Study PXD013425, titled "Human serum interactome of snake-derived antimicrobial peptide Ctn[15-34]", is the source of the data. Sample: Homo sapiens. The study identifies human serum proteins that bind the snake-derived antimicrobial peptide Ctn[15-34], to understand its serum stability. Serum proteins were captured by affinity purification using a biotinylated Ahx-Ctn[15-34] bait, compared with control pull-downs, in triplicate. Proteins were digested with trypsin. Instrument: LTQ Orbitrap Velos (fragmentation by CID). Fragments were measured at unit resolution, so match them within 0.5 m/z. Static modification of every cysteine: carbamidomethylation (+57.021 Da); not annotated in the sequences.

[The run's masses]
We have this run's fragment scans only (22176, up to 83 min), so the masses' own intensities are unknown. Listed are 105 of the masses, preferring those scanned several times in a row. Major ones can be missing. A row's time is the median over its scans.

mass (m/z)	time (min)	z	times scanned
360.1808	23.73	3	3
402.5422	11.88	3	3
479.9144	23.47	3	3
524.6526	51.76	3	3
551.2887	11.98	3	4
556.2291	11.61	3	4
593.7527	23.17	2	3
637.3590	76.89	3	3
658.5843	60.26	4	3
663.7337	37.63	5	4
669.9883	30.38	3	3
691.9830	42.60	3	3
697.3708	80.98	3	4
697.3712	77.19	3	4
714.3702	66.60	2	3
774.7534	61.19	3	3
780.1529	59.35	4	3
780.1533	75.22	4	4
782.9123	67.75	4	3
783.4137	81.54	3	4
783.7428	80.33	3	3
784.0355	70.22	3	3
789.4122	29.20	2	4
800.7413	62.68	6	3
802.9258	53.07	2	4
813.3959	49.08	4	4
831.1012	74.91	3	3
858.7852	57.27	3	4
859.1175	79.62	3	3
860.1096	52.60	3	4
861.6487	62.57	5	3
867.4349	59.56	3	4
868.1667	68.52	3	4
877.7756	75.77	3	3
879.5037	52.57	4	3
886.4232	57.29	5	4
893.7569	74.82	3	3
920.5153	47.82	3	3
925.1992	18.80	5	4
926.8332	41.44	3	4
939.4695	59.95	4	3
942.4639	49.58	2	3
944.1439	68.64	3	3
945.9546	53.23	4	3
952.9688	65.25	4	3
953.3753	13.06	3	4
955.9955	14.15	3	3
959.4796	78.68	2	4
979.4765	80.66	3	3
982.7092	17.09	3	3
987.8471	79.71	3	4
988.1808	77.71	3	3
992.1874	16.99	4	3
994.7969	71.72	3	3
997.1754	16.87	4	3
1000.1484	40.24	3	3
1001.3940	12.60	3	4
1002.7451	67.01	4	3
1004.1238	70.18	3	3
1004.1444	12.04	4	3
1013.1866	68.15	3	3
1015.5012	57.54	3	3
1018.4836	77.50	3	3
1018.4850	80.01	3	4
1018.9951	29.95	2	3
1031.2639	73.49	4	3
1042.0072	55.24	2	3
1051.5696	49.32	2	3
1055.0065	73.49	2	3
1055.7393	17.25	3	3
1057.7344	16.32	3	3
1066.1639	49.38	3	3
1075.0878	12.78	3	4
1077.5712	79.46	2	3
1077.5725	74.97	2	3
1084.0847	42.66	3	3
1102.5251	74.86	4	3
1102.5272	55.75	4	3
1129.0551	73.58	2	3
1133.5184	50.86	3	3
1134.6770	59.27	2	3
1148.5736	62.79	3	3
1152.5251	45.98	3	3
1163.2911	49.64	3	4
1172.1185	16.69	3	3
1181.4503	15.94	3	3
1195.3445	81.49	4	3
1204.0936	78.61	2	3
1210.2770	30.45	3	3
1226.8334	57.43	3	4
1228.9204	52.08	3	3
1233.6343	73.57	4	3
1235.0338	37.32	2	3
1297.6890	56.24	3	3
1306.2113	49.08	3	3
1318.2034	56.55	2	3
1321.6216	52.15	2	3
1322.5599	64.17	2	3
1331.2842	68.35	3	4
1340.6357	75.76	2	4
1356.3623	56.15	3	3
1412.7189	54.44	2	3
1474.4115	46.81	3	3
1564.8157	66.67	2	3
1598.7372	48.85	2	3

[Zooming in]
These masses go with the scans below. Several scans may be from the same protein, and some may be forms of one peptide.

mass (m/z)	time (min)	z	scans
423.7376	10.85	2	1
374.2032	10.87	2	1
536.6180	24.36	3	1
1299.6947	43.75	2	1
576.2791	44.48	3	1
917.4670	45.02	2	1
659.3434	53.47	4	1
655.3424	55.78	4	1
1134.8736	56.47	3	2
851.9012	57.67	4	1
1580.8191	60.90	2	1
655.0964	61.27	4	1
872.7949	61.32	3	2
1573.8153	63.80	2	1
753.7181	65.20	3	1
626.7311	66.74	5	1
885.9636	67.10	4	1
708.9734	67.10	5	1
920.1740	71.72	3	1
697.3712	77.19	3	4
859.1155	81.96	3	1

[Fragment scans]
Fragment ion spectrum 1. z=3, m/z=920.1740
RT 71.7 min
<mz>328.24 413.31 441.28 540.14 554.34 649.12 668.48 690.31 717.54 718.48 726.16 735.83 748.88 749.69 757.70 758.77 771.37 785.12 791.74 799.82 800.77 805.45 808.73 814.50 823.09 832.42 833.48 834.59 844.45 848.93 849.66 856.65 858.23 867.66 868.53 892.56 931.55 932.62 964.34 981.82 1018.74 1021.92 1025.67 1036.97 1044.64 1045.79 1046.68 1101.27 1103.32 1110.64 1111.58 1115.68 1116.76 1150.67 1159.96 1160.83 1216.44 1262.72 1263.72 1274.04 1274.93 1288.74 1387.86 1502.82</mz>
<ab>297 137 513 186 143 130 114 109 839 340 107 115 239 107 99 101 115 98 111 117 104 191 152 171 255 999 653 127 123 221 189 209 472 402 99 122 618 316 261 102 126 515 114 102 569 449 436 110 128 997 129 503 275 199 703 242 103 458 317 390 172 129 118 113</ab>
Assigned peaks: 328.24 is b3 | 413.31 is a4 | 441.28 is y3 or b4 | 554.34 is y4 | 649.12 is b11++ | 668.48 is b6 | 717.54 is y5 | 718.48 is y5 13C | 735.83 is b19+++ | 748.88 is b13++ | 814.50 is y6-H2O | 832.42 is y6 | 833.48 is y6 13C | 858.23 is b15++ | 867.66 is y14++ | 892.56 is b8-H2O | 931.55 is y7 | 932.62 is y7 13C | 964.34 is b17++ | 981.82 is y16++ | 1021.92 is b18++ | 1025.67 is b9 | 1044.64 is y8 | 1045.79 is y8 13C | 1101.27 is y18-H2O++ | 1103.32 is b19++ | 1115.68 is y9 | 1116.76 is y9 13C | 1150.67 is b20-H2O++ or y19-H2O++ | 1159.96 is y19++ or b20++ | 1216.44 is y20++ | 1262.72 is y10 | 1263.72 is y10 13C | 1274.04 is y21++
Match: IVDLVKELDRDTVFALVN[Deamidated]YIFFK (confidence 0.98)
From: Alpha-1-antitrypsin (SERPINA1, P01009)

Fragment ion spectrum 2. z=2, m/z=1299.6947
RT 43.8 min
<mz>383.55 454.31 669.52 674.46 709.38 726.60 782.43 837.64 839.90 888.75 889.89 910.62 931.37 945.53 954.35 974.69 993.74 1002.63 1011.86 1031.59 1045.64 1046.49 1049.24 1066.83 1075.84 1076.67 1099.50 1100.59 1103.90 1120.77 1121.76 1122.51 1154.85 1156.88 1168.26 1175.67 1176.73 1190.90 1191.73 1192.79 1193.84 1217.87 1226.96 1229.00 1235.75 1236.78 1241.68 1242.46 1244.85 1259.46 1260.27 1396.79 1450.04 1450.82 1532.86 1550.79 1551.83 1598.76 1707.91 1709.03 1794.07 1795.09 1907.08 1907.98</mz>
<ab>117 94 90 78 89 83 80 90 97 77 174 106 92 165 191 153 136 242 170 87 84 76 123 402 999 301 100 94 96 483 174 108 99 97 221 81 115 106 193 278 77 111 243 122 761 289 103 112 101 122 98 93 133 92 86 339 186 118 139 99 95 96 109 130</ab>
Assigned peaks: 454.31 is y4 | 669.52 is y6 | 674.46 is b7-H2O | 782.43 is y7 | 888.75 is y17-H2O++ | 910.62 is y8 | 931.37 is b10-H2O | 954.35 is y18++ | 1011.86 is y19++ | 1031.59 is b11-NH3 | 1066.83 is y21-H2O++ | 1075.84 is y21++ | 1120.77 is y10 | 1121.76 is y10 13C | 1176.73 is y23++ | 1191.73 is y11 | 1450.04 is y13 | 1532.86 is y14-H2O | 1550.79 is y14 | 1551.83 is y14 13C | 1794.07 is y17 | 1795.09 is y17 13C | 1907.08 is y18 | 1907.98 is y18 13C
Match: VFSN[Deamidated]GADLSGVTEEAPLKLSKAVHK (confidence 0.90)
From: Alpha-1-antitrypsin (SERPINA1, P01009)

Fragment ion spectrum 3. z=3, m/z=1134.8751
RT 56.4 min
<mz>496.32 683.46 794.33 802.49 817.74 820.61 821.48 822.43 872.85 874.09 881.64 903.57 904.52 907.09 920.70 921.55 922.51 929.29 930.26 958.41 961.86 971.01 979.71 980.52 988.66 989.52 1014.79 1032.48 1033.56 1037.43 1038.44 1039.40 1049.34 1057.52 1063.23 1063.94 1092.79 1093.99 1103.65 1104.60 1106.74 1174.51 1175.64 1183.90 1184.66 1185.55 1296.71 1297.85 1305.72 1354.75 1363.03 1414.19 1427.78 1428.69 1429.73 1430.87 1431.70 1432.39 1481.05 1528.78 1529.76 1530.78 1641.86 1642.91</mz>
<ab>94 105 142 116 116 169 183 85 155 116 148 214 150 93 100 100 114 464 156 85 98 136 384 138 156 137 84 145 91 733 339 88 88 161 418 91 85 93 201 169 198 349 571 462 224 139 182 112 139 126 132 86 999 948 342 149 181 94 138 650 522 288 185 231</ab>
Assigned peaks: 794.33 is b7 | 821.48 is y14++ | 881.64 is b15++ | 903.57 is y7 | 904.52 is y7 13C | 907.09 is b24+++ | 922.51 is b8 | 979.71 is b17-H2O++ | 988.66 is b17++ | 1032.48 is y8 | 1033.56 is y8 13C | 1037.43 is b9 | 1038.44 is b9 13C | 1063.23 is y27+++ | 1093.99 is b19++ | 1103.65 is y9 | 1104.60 is y9 13C | 1174.51 is b10 | 1183.90 is y20++ | 1363.03 is y23++ | 1427.78 is y12 | 1428.69 is y12 13C | 1431.70 is y24++ | 1528.78 is y13 | 1529.76 is y13 13C | 1641.86 is y14
Match: TDTSHHDQDHPTFNKITPNLAEFAFSLYR (confidence 0.99)
From: Alpha-1-antitrypsin (SERPINA1, P01009)

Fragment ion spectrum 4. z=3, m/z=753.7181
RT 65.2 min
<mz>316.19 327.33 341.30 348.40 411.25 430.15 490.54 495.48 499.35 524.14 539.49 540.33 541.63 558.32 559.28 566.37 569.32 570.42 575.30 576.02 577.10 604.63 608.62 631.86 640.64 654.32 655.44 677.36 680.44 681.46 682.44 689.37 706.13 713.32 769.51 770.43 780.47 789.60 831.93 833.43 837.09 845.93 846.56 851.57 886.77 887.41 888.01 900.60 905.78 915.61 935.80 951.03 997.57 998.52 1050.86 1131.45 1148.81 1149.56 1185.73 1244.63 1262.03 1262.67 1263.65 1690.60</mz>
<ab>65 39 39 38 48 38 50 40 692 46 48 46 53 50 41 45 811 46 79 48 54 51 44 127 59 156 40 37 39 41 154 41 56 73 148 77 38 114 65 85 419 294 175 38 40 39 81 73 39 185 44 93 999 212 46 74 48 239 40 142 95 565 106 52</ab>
Assigned peaks: 430.15 is b5 | 499.35 is y9++ | 558.32 is b7 | 566.37 is b12-H2O++ | 569.32 is y5 | 570.42 is y5 13C | 575.30 is b12++ | 631.86 is b13++ | 680.44 is b14++ | 682.44 is y6 | 689.37 is b8 | 769.51 is y7 | 770.43 is y7 13C | 780.47 is b16-H2O++ | 789.60 is b16++ | 837.09 is b17-H2O++ | 845.93 is b17++ | 851.57 is y15++ | 900.60 is y8 | 915.61 is y17++ | 951.03 is y18++ | 997.57 is y9 | 998.52 is y9 13C | 1149.56 is b12 | 1244.63 is b13-H2O | 1262.67 is b13 | 1263.65 is b13 13C
Match: GTEAAGAMFLEAIPMSIPPEVK (confidence 0.99)
From: Alpha-1-antitrypsin (SERPINA1, P01009)

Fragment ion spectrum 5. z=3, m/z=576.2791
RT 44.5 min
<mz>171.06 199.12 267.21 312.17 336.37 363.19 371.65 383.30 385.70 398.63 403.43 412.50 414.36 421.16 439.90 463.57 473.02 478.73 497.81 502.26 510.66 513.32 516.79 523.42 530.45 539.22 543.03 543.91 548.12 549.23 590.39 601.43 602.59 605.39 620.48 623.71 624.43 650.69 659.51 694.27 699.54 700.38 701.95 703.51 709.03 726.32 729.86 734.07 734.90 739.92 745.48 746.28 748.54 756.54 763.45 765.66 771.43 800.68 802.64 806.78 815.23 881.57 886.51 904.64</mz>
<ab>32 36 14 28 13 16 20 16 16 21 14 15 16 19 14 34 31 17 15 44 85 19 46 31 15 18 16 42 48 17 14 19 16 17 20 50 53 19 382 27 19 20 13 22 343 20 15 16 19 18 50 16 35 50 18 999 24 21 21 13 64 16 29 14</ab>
Assigned peaks: 523.42 is y5 | 624.43 is y6 | 771.43 is y7 | 886.51 is y8
Match: GSVHQNFADFTFATGK (confidence 0.35) / SPQPLM[Oxidation]TDFERSFR (confidence 0.25)
More than one sequence is compatible with the scan.

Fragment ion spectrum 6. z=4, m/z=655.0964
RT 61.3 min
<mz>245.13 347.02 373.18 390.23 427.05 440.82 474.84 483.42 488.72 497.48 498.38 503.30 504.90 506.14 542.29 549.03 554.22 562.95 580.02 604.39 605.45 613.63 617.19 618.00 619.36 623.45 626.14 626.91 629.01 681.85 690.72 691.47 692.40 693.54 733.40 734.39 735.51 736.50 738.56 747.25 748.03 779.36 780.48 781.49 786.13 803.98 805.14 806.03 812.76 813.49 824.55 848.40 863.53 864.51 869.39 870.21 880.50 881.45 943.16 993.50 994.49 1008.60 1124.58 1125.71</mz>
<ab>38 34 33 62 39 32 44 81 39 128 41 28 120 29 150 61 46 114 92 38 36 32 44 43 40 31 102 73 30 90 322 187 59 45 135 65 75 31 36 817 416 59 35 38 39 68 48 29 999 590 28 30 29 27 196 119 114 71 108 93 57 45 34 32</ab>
Assigned peaks: 245.13 is b2-NH3 | 373.18 is b3-NH3 | 390.23 is b3 | 497.48 is b8++ | 504.90 is y9++ | 542.29 is y14+++ | 562.95 is b9++ | 580.02 is y15+++ | 626.14 is y11++ | 681.85 is y12-H2O++ | 690.72 is y12++ | 733.40 is b6 | 734.39 is b6 13C | 747.25 is y13++ | 779.36 is y7 | 780.48 is y7 13C | 812.76 is y14++ | 863.53 is b7-NH3 | 869.39 is y15++ | 880.50 is b7 | 881.45 is b7 13C | 943.16 is y16++ | 993.50 is b8 | 994.49 is b8 13C | 1008.60 is y9 | 1124.58 is b9
Match: FNKPFVFLMIEQN[Deamidated]TKSPLFMGK (confidence 0.80) / FNKPFVFLMIEQ[Deamidated]NTKSPLFMGK (confidence 0.15)
Too few site-determining ions to place the modification firmly.
From: Alpha-1-antitrypsin (SERPINA1, P01009)

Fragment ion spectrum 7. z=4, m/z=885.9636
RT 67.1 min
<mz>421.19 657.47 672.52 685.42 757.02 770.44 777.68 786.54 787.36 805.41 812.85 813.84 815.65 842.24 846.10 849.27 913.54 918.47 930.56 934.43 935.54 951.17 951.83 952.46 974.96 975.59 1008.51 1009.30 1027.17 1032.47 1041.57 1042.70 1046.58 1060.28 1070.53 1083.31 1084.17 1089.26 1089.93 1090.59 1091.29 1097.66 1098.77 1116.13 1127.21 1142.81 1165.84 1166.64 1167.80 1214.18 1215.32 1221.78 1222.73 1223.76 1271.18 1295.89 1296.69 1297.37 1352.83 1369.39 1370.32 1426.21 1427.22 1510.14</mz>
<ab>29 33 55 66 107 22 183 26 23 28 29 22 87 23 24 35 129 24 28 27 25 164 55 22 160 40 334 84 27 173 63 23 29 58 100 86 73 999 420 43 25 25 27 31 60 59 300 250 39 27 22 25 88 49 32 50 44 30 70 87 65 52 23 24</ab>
Assigned peaks: 777.68 is y20+++ | 805.41 is b15++ | 913.54 is y23+++ | 934.43 is b9-NH3 | 951.17 is y24+++ | 974.96 is y25+++ | 1008.51 is y26+++ | 1070.53 is a10 | 1083.31 is y29-H2O+++ or y29-NH3+++ | 1089.26 is y29+++ | 1165.84 is y20++ | 1369.39 is y23++
Match: YLGNATAIFFLPDEGKLQHLENELTHDIITK (confidence 0.90)
From: Alpha-1-antitrypsin (SERPINA1, P01009)

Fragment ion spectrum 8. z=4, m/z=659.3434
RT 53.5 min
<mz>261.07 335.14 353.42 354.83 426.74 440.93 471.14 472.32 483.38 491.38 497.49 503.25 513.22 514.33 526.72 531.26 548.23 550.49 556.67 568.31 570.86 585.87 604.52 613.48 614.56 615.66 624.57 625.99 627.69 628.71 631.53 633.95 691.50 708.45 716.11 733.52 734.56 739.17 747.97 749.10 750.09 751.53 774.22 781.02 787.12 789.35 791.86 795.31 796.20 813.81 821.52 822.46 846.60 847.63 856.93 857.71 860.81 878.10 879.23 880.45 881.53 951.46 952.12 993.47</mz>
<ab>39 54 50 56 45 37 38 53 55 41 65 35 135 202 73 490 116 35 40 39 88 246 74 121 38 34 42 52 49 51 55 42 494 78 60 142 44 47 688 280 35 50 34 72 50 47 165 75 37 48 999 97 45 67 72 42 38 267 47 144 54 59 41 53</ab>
Assigned peaks: 335.14 is y3 | 548.23 is y14+++ | 570.86 is b9++ | 585.87 is y15+++ | 691.50 is y12++ | 733.52 is b6 | 734.56 is b6 13C | 747.97 is y13++ | 791.86 is y20+++ | 821.52 is y14++ | 878.10 is y15++ | 880.45 is b7 | 881.53 is b7 13C | 951.46 is y16++ | 993.47 is b8
Match: FNKPFVFLM[Oxidation]IEQ[Deamidated]N[Deamidated]TKSPLFMGK (confidence 0.75)
From: Alpha-1-antitrypsin (SERPINA1, P01009), if the peptide is right

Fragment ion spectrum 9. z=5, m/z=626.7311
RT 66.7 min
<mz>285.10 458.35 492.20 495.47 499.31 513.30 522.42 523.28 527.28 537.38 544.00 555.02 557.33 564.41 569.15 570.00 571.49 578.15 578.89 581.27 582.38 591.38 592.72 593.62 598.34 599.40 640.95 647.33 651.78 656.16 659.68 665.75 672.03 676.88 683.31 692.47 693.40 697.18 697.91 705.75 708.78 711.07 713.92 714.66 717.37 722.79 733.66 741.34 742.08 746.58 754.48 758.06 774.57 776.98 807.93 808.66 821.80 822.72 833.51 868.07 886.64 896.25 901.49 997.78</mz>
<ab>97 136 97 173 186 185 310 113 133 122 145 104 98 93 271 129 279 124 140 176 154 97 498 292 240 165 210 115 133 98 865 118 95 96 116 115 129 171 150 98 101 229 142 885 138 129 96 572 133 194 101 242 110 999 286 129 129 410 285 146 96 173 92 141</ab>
Assigned peaks: 569.15 is y5 | 570.00 is y5 13C | 714.66 is b15++
Match: AVLTIDEKGTEAAGAMFLEAIPMSIPPEVK isolated at M+1 (confidence 0.30)
From: Alpha-1-antitrypsin (SERPINA1, P01009), if the peptide is right

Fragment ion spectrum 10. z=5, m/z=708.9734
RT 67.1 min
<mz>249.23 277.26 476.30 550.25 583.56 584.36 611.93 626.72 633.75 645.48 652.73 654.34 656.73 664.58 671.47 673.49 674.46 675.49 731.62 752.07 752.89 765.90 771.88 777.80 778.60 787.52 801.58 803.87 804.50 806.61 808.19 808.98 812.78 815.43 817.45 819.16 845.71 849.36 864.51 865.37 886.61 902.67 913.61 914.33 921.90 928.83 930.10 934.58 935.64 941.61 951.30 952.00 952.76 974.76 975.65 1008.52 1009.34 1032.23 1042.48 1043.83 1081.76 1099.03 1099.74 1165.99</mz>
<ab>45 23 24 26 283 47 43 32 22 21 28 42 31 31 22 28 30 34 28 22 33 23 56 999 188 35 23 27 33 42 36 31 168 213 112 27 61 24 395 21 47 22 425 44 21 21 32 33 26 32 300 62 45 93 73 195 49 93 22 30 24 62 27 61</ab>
Same neutral mass as scan 7, at another charge and at about the same time. Recurring here: scan 7's y20+++, y23+++, y25+++ and y26+++.
Assigned peaks: 249.23 is a2 | 277.26 is b2 | 583.56 is y10-H2O++ | 777.80 is y20+++ | 804.50 is b8 | 815.43 is y21+++ | 864.51 is y22+++ | 902.67 is y15++ | 913.61 is y23+++ | 951.30 is b9 or y24+++ | 974.76 is y25+++ | 1008.52 is y26+++ | 1032.23 is y27+++
Match: YLGNATAIFFLPDEGKLQHLENELTHDIITK (confidence 0.90)
From: Alpha-1-antitrypsin (SERPINA1, P01009)

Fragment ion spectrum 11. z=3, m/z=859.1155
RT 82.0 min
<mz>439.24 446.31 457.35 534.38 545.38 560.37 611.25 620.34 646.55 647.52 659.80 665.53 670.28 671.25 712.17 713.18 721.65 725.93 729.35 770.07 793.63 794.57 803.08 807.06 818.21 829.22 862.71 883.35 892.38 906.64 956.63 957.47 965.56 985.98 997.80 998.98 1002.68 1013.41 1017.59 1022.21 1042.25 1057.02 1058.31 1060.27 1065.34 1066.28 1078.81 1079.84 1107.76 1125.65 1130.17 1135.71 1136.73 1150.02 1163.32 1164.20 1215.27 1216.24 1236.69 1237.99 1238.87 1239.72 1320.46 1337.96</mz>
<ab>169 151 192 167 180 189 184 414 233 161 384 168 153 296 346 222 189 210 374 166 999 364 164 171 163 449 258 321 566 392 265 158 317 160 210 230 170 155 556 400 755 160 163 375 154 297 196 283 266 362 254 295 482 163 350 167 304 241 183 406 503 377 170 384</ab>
Assigned peaks: 446.31 is y4 | 457.35 is b4 | 646.55 is y6 | 712.17 is b13-H2O++ | 725.93 is y14++ | 793.63 is y7 | 794.57 is y7 13C | 807.06 is b15++ | 883.35 is b17-H2O++ | 892.38 is b17++ | 906.64 is y8 | 956.63 is b18-H2O++ | 965.56 is b18++ | 997.80 is b9 | 1013.41 is b19-H2O++ | 1022.21 is b19++ | 1060.27 is y20++ | 1078.81 is y10 | 1107.76 is b10-H2O | 1125.65 is b10 | 1130.17 is b21++ | 1135.71 is y11 | 1215.27 is b23++ | 1236.69 is y12 | 1237.99 is y23++ | 1238.87 is b11 | 1239.72 is b11 13C | 1337.96 is y13
Match: TLNQPDSQLQLTTGN[Deamidated]GLFLSEGLK (confidence 0.98)
From: Alpha-1-antitrypsin (SERPINA1, P01009)

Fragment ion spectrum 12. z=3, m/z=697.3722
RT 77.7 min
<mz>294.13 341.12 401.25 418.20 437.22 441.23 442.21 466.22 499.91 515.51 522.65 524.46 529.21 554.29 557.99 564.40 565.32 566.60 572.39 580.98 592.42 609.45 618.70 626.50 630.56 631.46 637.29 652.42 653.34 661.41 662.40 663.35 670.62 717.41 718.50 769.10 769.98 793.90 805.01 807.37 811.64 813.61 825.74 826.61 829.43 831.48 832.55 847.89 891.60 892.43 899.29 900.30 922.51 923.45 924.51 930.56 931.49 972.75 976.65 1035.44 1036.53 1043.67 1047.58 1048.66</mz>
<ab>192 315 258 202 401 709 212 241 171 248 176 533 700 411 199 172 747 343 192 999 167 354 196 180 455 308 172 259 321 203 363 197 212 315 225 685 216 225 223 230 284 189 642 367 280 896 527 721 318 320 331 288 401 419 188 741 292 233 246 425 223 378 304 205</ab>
Relative to scan 1, the neutral mass is about 668.41 Da lighter. The peaks in common include scan 1's y4 and y5. Shifted by that mass, divided by the ion's charge: scan 1's b15++ to 524.46 (b9++ here), b17++ to 630.56 (b11++ here), b19++ to 769.10 (b13++ here).
Assigned peaks: 294.13 is y2 | 441.23 is y3 | 442.21 is y3 13C | 515.51 is b9-H2O++ | 522.65 is y8++ | 524.46 is b9++ | 554.29 is y4 | 557.99 is y9++ | 580.98 is b10++ | 630.56 is b11++ | 717.41 is y5 | 769.10 is b13++ | 825.74 is b14++ | 829.43 is b7 | 831.48 is y6 | 832.55 is y6 13C | 899.29 is b15++ | 930.56 is y7 | 931.49 is y7 13C | 976.65 is b8 | 1043.67 is y8 | 1047.58 is b9 | 1048.66 is b9 13C
Match: ELDRDTVFALVNYIFFK (confidence 0.99)
From: Alpha-1-antitrypsin (SERPINA1, P01009)

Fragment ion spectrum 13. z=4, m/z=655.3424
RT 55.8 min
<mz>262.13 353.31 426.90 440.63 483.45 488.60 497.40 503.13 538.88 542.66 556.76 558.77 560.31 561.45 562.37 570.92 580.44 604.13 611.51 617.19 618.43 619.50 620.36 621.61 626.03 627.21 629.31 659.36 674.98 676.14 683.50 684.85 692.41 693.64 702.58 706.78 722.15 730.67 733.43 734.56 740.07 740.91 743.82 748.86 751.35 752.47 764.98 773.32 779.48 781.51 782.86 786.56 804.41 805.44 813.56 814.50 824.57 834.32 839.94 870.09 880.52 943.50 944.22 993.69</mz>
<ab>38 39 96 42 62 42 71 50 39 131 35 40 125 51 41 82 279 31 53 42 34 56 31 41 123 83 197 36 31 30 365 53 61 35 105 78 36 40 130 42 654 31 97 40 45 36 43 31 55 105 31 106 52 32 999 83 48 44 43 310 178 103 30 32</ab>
Assigned peaks: 262.13 is b2 | 542.66 is y14+++ | 580.44 is y15+++ | 629.31 is y16+++ | 692.41 is y6 | 733.43 is b6 | 734.56 is b6 13C | 743.82 is y19+++ | 779.48 is y7 | 786.56 is y20+++ | 813.56 is y14++ | 870.09 is y15++ | 880.52 is b7 | 943.50 is y16++
Match: FNKPFVFLMIEQ[Deamidated]N[Deamidated]TKSPLFMGK (confidence 0.85)
From: Alpha-1-antitrypsin (SERPINA1, P01009)

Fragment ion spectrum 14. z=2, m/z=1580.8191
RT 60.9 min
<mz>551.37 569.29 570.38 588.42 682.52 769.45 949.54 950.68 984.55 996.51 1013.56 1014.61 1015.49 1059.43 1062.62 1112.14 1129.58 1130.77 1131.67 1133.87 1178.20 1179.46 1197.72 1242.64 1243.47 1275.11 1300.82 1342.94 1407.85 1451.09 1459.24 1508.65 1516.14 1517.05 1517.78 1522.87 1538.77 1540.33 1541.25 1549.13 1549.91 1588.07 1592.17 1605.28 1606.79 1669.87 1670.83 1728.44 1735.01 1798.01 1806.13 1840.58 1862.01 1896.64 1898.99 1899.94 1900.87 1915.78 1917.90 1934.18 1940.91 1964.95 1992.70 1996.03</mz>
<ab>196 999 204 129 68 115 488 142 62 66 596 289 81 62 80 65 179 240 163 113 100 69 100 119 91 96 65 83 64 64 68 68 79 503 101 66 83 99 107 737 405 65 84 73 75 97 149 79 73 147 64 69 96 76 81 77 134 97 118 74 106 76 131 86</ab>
Compared with scan 4, this peptide measures about 901.49 Da heavier. Recurring here: that scan's y5, y6 and y7.
Assigned peaks: 551.37 is y5-H2O | 569.29 is y5 | 570.38 is y5 13C | 682.52 is y6 | 769.45 is y7 | 996.51 is y9-NH3 | 1013.56 is y9 | 1014.61 is y9 13C | 1129.58 is a11 | 1197.72 is y11 | 1275.11 is y24++ | 1862.01 is y17
Match: AVLTIDEKGTEAAGAM[Oxidation]FLEAIPM[Oxidation]SIPPEVK (confidence 0.60)
From: Alpha-1-antitrypsin (SERPINA1, P01009), if the peptide is right

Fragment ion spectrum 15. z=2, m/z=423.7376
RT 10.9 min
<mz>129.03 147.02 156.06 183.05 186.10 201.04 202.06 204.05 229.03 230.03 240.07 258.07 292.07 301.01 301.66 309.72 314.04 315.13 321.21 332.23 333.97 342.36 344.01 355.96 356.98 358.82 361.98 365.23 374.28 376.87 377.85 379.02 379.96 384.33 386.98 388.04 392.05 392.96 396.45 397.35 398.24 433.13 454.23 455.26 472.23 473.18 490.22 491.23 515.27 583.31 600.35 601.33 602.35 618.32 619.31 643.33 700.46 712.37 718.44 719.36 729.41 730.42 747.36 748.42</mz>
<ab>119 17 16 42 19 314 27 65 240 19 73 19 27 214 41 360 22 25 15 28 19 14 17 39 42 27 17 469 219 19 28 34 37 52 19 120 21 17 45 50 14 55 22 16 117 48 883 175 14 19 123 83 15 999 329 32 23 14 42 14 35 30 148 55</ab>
Assigned peaks: 129.03 is y1-H2O | 201.04 is a2 | 204.05 is y2 | 229.03 is b2 | 309.72 is y6++ | 314.04 is y3-H2O | 315.13 is y3-NH3 | 332.23 is y3 | 365.23 is y7-H2O++ | 374.28 is y7++ | 433.13 is y4 | 472.23 is y5-H2O | 490.22 is y5 | 491.23 is y5 13C | 515.27 is b5 | 600.35 is y6-H2O | 618.32 is y6 | 619.31 is y6 13C | 643.33 is b6 | 729.41 is y7-H2O | 747.36 is y7 | 748.42 is y7 13C
Match: VEKGTQGK (confidence 0.99)
From: Alpha-1-antitrypsin (SERPINA1, P01009)

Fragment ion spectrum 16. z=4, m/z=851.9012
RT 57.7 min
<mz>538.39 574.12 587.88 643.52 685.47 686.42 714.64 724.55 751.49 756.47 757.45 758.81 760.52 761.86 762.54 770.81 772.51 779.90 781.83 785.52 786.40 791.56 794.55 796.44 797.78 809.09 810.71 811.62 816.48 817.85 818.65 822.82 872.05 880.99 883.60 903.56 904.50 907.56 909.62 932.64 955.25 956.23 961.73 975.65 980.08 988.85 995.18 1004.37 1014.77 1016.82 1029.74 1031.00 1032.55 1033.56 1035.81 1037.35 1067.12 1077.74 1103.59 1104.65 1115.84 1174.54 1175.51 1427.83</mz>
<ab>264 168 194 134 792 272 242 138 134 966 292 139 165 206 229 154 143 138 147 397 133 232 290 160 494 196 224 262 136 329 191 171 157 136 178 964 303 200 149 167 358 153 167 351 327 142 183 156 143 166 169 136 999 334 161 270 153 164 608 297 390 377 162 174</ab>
Relative to scan 3, this peptide measures about 1.97 Da heavier. The peaks in common include that scan's b10, y7, y8 and y9.
Assigned peaks: 538.39 is y4 | 587.88 is b10++ | 685.47 is y5 | 686.42 is y5 13C | 756.47 is y6 | 757.45 is y6 13C | 760.52 is b13++ | 809.09 is b14-H2O++ | 817.85 is b14++ | 903.56 is y7 | 904.50 is y7 13C | 955.25 is y24+++ | 1032.55 is y8 | 1033.56 is y8 13C | 1037.35 is b9 or b18++ | 1103.59 is y9 | 1104.65 is y9 13C | 1174.54 is b10 | 1175.51 is b10 13C
Match: TDTSHHDQDHPTFN[Deamidated]KITPN[Deamidated]LAEFAFSLYR (confidence 0.55) / TDTSHHDQDHPTFN[Deamidated]KITPNLAEFAFSLYR isolated at M+1 (confidence 0.30) / TDTSHHDQ[Deamidated]DHPTFNKITPN[Deamidated]LAEFAFSLYR (confidence 0.05)
From: Alpha-1-antitrypsin (SERPINA1, P01009)

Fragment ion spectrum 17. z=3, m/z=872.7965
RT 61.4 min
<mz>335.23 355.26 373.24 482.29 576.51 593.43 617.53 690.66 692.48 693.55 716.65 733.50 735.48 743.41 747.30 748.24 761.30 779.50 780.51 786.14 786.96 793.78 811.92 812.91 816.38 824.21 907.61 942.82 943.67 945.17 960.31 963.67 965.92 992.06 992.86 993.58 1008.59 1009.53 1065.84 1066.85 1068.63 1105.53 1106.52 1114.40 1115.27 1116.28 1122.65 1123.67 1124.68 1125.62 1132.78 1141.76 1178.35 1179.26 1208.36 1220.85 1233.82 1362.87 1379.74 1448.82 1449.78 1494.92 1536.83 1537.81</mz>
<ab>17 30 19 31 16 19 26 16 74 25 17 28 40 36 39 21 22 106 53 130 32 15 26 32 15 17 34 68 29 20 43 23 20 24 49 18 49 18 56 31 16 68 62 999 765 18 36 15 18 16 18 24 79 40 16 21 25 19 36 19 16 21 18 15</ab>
Against scan 13, this peptide measures about 1.97 Da lighter. The peaks in common include scan 13's b6, y6, y7 and y20+++.
Assigned peaks: 335.23 is y3 | 482.29 is y4 | 692.48 is y6 | 693.55 is y6 13C | 733.50 is b6 | 779.50 is y7 | 780.51 is y7 13C | 786.14 is y20+++ | 812.91 is y14++ | 907.61 is y8 | 942.82 is y16++ | 992.06 is y17++ | 993.58 is b8 | 1008.59 is y9 | 1009.53 is y9 13C | 1065.84 is y18++ | 1114.40 is y19++ | 1122.65 is y10 | 1123.67 is y10 13C | 1124.68 is b9 | 1125.62 is b9 13C | 1141.76 is b19++ | 1178.35 is y20++ | 1379.74 is y12 | 1494.92 is b12
Match: FNKPFVFLMIEQNTKSPLFMGK (confidence 0.99)
From: Alpha-1-antitrypsin (SERPINA1, P01009)

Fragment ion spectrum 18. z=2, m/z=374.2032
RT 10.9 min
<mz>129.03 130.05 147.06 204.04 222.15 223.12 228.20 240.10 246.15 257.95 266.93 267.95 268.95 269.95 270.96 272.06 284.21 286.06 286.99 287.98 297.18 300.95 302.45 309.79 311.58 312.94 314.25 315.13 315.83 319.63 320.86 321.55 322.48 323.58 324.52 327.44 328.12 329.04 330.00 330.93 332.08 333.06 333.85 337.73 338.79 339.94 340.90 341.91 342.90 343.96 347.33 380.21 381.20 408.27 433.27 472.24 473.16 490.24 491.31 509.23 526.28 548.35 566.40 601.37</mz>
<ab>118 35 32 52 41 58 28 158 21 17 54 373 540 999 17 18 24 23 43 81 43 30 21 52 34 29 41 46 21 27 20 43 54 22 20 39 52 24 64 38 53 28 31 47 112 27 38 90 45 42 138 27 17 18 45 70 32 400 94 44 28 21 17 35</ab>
Against scan 15, this peptide measures about 99.07 Da lighter. Shared peaks include scan 15's y2, y3, y4 and y5.
Assigned peaks: 129.03 is y1-H2O | 147.06 is y1 | 204.04 is y2 | 240.10 is b2-H2O | 297.18 is b3-H2O | 332.08 is y3 | 433.27 is y4 | 472.24 is y5-H2O | 490.24 is y5 | 491.31 is y5 13C | 526.28 is b5-H2O
Match: EKGTQGK (confidence 0.99)
From: Alpha-1-antitrypsin (SERPINA1, P01009)

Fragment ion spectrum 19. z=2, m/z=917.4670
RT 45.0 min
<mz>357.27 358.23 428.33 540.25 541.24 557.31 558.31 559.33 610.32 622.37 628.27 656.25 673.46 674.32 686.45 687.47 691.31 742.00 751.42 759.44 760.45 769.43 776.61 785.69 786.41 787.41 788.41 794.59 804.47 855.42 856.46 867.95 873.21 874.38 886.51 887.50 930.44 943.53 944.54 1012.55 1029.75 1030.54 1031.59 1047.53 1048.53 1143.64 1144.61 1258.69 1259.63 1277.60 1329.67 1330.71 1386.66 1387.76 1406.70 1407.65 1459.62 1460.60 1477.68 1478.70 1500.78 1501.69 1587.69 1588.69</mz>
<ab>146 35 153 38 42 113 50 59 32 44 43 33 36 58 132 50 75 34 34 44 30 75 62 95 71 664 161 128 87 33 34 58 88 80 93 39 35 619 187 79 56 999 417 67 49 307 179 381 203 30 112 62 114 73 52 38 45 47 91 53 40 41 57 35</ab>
Assigned peaks: 357.27 is y3 | 358.23 is y3 13C | 428.33 is y4 | 540.25 is y5-NH3 | 557.31 is y5 | 559.33 is b6-NH3 | 673.46 is b7-H2O | 674.32 is b7-NH3 | 686.45 is y6 | 687.47 is y6 13C | 691.31 is b7 | 769.43 is y7-H2O | 785.69 is y16-H2O++ | 786.41 is b8-H2O | 787.41 is y7 | 788.41 is y7 13C | 794.59 is y16++ | 804.47 is b8 | 867.95 is y17++ | 886.51 is y8 | 887.50 is y8 13C | 930.44 is b10-H2O | 943.53 is y9 | 944.54 is y9 13C | 1012.55 is y10-H2O | 1030.54 is y10 | 1031.59 is y10 13C | 1047.53 is b11 | 1048.53 is b11 13C | 1143.64 is y11 | 1144.61 is y11 13C | 1258.69 is y12 | 1277.60 is b13 | 1329.67 is y13 | 1330.71 is y13 13C | 1386.66 is y14 | 1387.76 is y14 13C | 1406.70 is b14 | 1407.65 is b14 13C | 1459.62 is b15-H2O | 1460.60 is b15-NH3 | 1477.68 is b15 | 1478.70 is b15 13C | 1500.78 is y15 | 1501.69 is y15 13C | 1587.69 is y16 | 1588.69 is y16 13C
Match: VFSNGADLSGVTEEAPLK (confidence 0.99)
From: Alpha-1-antitrypsin (SERPINA1, P01009)

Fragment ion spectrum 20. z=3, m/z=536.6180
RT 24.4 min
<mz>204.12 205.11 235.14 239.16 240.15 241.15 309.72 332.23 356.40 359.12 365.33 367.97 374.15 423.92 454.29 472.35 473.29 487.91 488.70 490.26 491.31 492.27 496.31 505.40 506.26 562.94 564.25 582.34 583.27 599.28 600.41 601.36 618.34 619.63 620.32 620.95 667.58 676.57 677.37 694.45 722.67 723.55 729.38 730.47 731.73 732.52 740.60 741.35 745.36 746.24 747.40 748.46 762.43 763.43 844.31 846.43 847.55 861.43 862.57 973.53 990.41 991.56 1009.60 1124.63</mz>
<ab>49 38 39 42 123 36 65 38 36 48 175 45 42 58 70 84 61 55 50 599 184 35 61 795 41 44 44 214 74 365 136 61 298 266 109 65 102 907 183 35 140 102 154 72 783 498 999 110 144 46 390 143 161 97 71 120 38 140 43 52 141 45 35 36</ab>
Relative to scan 15, the neutral mass is about 761.37 Da heavier. Recurring here: scan 15's y2, y3, y5, y6, y6++, y7 and y7++. Shifted by that mass: that scan's b2 to 990.41 (b8 here).
Assigned peaks: 204.12 is y2 | 239.16 is b2-H2O | 240.15 is b2-NH3 | 309.72 is y6++ | 332.23 is y3 | 365.33 is y7-H2O++ | 374.15 is y7++ | 423.92 is y8++ | 490.26 is y5 | 491.31 is y5 13C | 505.40 is y9++ | 562.94 is y10++ | 582.34 is b5-NH3 | 583.27 is b5-NH3 13C | 599.28 is b5 | 600.41 is b5 13C | 618.34 is y6 | 619.63 is y11++ | 676.57 is y12++ | 729.38 is y7-H2O | 730.47 is y7-H2O 13C | 731.73 is b13++ | 740.60 is y13++ | 745.36 is b6-NH3 | 746.24 is b6-NH3 13C | 747.40 is y7 | 748.46 is y7 13C | 762.43 is b6 | 763.43 is b6 13C | 846.43 is y8 | 847.55 is y8 13C | 861.43 is b7 | 862.57 is b7 13C | 990.41 is b8 | 991.56 is b8 13C | 1009.60 is y9 | 1124.63 is y10
Match: KQINDYVEKGTQGK (confidence 0.99)
From: Alpha-1-antitrypsin (SERPINA1, P01009)

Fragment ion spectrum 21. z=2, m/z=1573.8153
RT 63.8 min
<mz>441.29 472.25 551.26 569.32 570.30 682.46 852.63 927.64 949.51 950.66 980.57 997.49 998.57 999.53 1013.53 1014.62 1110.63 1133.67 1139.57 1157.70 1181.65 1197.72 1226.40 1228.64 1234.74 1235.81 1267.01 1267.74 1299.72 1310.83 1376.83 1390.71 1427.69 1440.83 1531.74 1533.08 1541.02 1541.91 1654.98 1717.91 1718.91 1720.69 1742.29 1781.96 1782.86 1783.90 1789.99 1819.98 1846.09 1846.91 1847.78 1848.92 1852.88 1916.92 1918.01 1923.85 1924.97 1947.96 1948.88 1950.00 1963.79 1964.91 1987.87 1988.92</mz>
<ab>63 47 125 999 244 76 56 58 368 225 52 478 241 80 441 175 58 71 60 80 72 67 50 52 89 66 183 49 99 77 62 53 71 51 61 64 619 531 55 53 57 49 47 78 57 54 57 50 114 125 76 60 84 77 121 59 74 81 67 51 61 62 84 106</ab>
Assigned peaks: 472.25 is y4 | 551.26 is y5-H2O | 569.32 is y5 | 570.30 is y5 13C | 682.46 is y6 | 927.64 is b9 | 980.57 is y9-NH3 | 997.49 is y9 | 998.57 is y9 13C | 1110.63 is y10 | 1139.57 is b11-H2O | 1157.70 is b11 | 1181.65 is y11 | 1228.64 is b12 | 1267.01 is y24++ | 1299.72 is b13 | 1310.83 is y12 | 1427.69 is b15 | 1717.91 is y15 | 1718.91 is y15 13C | 1846.09 is y17 | 1846.91 is y17 13C | 1916.92 is y18 | 1963.79 is b19 | 1964.91 is b19 13C | 1987.87 is y19 | 1988.92 is y19 13C
Match: AVLTIDEKGTEAAGAM[Oxidation]FLEAIPMSIPPEVK isolated at M+2 (confidence 0.90)
From: Alpha-1-antitrypsin (SERPINA1, P01009)

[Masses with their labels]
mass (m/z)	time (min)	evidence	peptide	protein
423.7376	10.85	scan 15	VEKGTQGK	SERPINA1
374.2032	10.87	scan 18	EKGTQGK	SERPINA1
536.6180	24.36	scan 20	KQINDYVEKGTQGK	SERPINA1
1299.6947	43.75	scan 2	VFSN[Deamidated]GADLSGVTEEAPLKLSKAVHK	SERPINA1
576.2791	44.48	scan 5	GSVHQNFADFTFATGK (only a guess)	-
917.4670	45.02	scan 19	VFSNGADLSGVTEEAPLK	SERPINA1
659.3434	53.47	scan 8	FNKPFVFLM[Oxidation]IEQ[Deamidated]N[Deamidated]TKSPLFMGK (uncertain)	SERPINA1, if the peptide is right
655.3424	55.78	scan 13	FNKPFVFLMIEQ[Deamidated]N[Deamidated]TKSPLFMGK	SERPINA1
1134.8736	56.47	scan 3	TDTSHHDQDHPTFNKITPNLAEFAFSLYR	SERPINA1
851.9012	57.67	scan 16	TDTSHHDQDHPTFN[Deamidated]KITPN[Deamidated]LAEFAFSLYR (modification uncertain)	SERPINA1
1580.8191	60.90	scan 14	AVLTIDEKGTEAAGAM[Oxidation]FLEAIPM[Oxidation]SIPPEVK (uncertain)	SERPINA1, if the peptide is right
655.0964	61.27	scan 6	FNKPFVFLMIEQN[Deamidated]TKSPLFMGK (site uncertain)	SERPINA1
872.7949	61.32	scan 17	FNKPFVFLMIEQNTKSPLFMGK	SERPINA1
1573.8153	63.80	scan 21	AVLTIDEKGTEAAGAM[Oxidation]FLEAIPMSIPPEVK isolated at M+2	SERPINA1
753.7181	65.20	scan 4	GTEAAGAMFLEAIPMSIPPEVK	SERPINA1
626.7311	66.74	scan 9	AVLTIDEKGTEAAGAMFLEAIPMSIPPEVK isolated at M+1 (only a guess)	SERPINA1, if the peptide is right
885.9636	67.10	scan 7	YLGNATAIFFLPDEGKLQHLENELTHDIITK	SERPINA1
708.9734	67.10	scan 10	YLGNATAIFFLPDEGKLQHLENELTHDIITK	SERPINA1
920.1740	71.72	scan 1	IVDLVKELDRDTVFALVN[Deamidated]YIFFK	SERPINA1
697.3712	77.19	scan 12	ELDRDTVFALVNYIFFK	SERPINA1
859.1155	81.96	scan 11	TLNQPDSQLQLTTGN[Deamidated]GLFLSEGLK	SERPINA1

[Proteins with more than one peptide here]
- Scans 1, 2, 3, 4, 6, 7, 10, 11, 12, 13, 15, 16, 17, 18, 19, 20 and 21: 13 peptides of Alpha-1-antitrypsin (SERPINA1, P01009). These scans cover residues 35-63, 126-149, 179-215, 268-298 and 335-411 of its 418 residues. Scans 8, 9 and 14 may belong here too.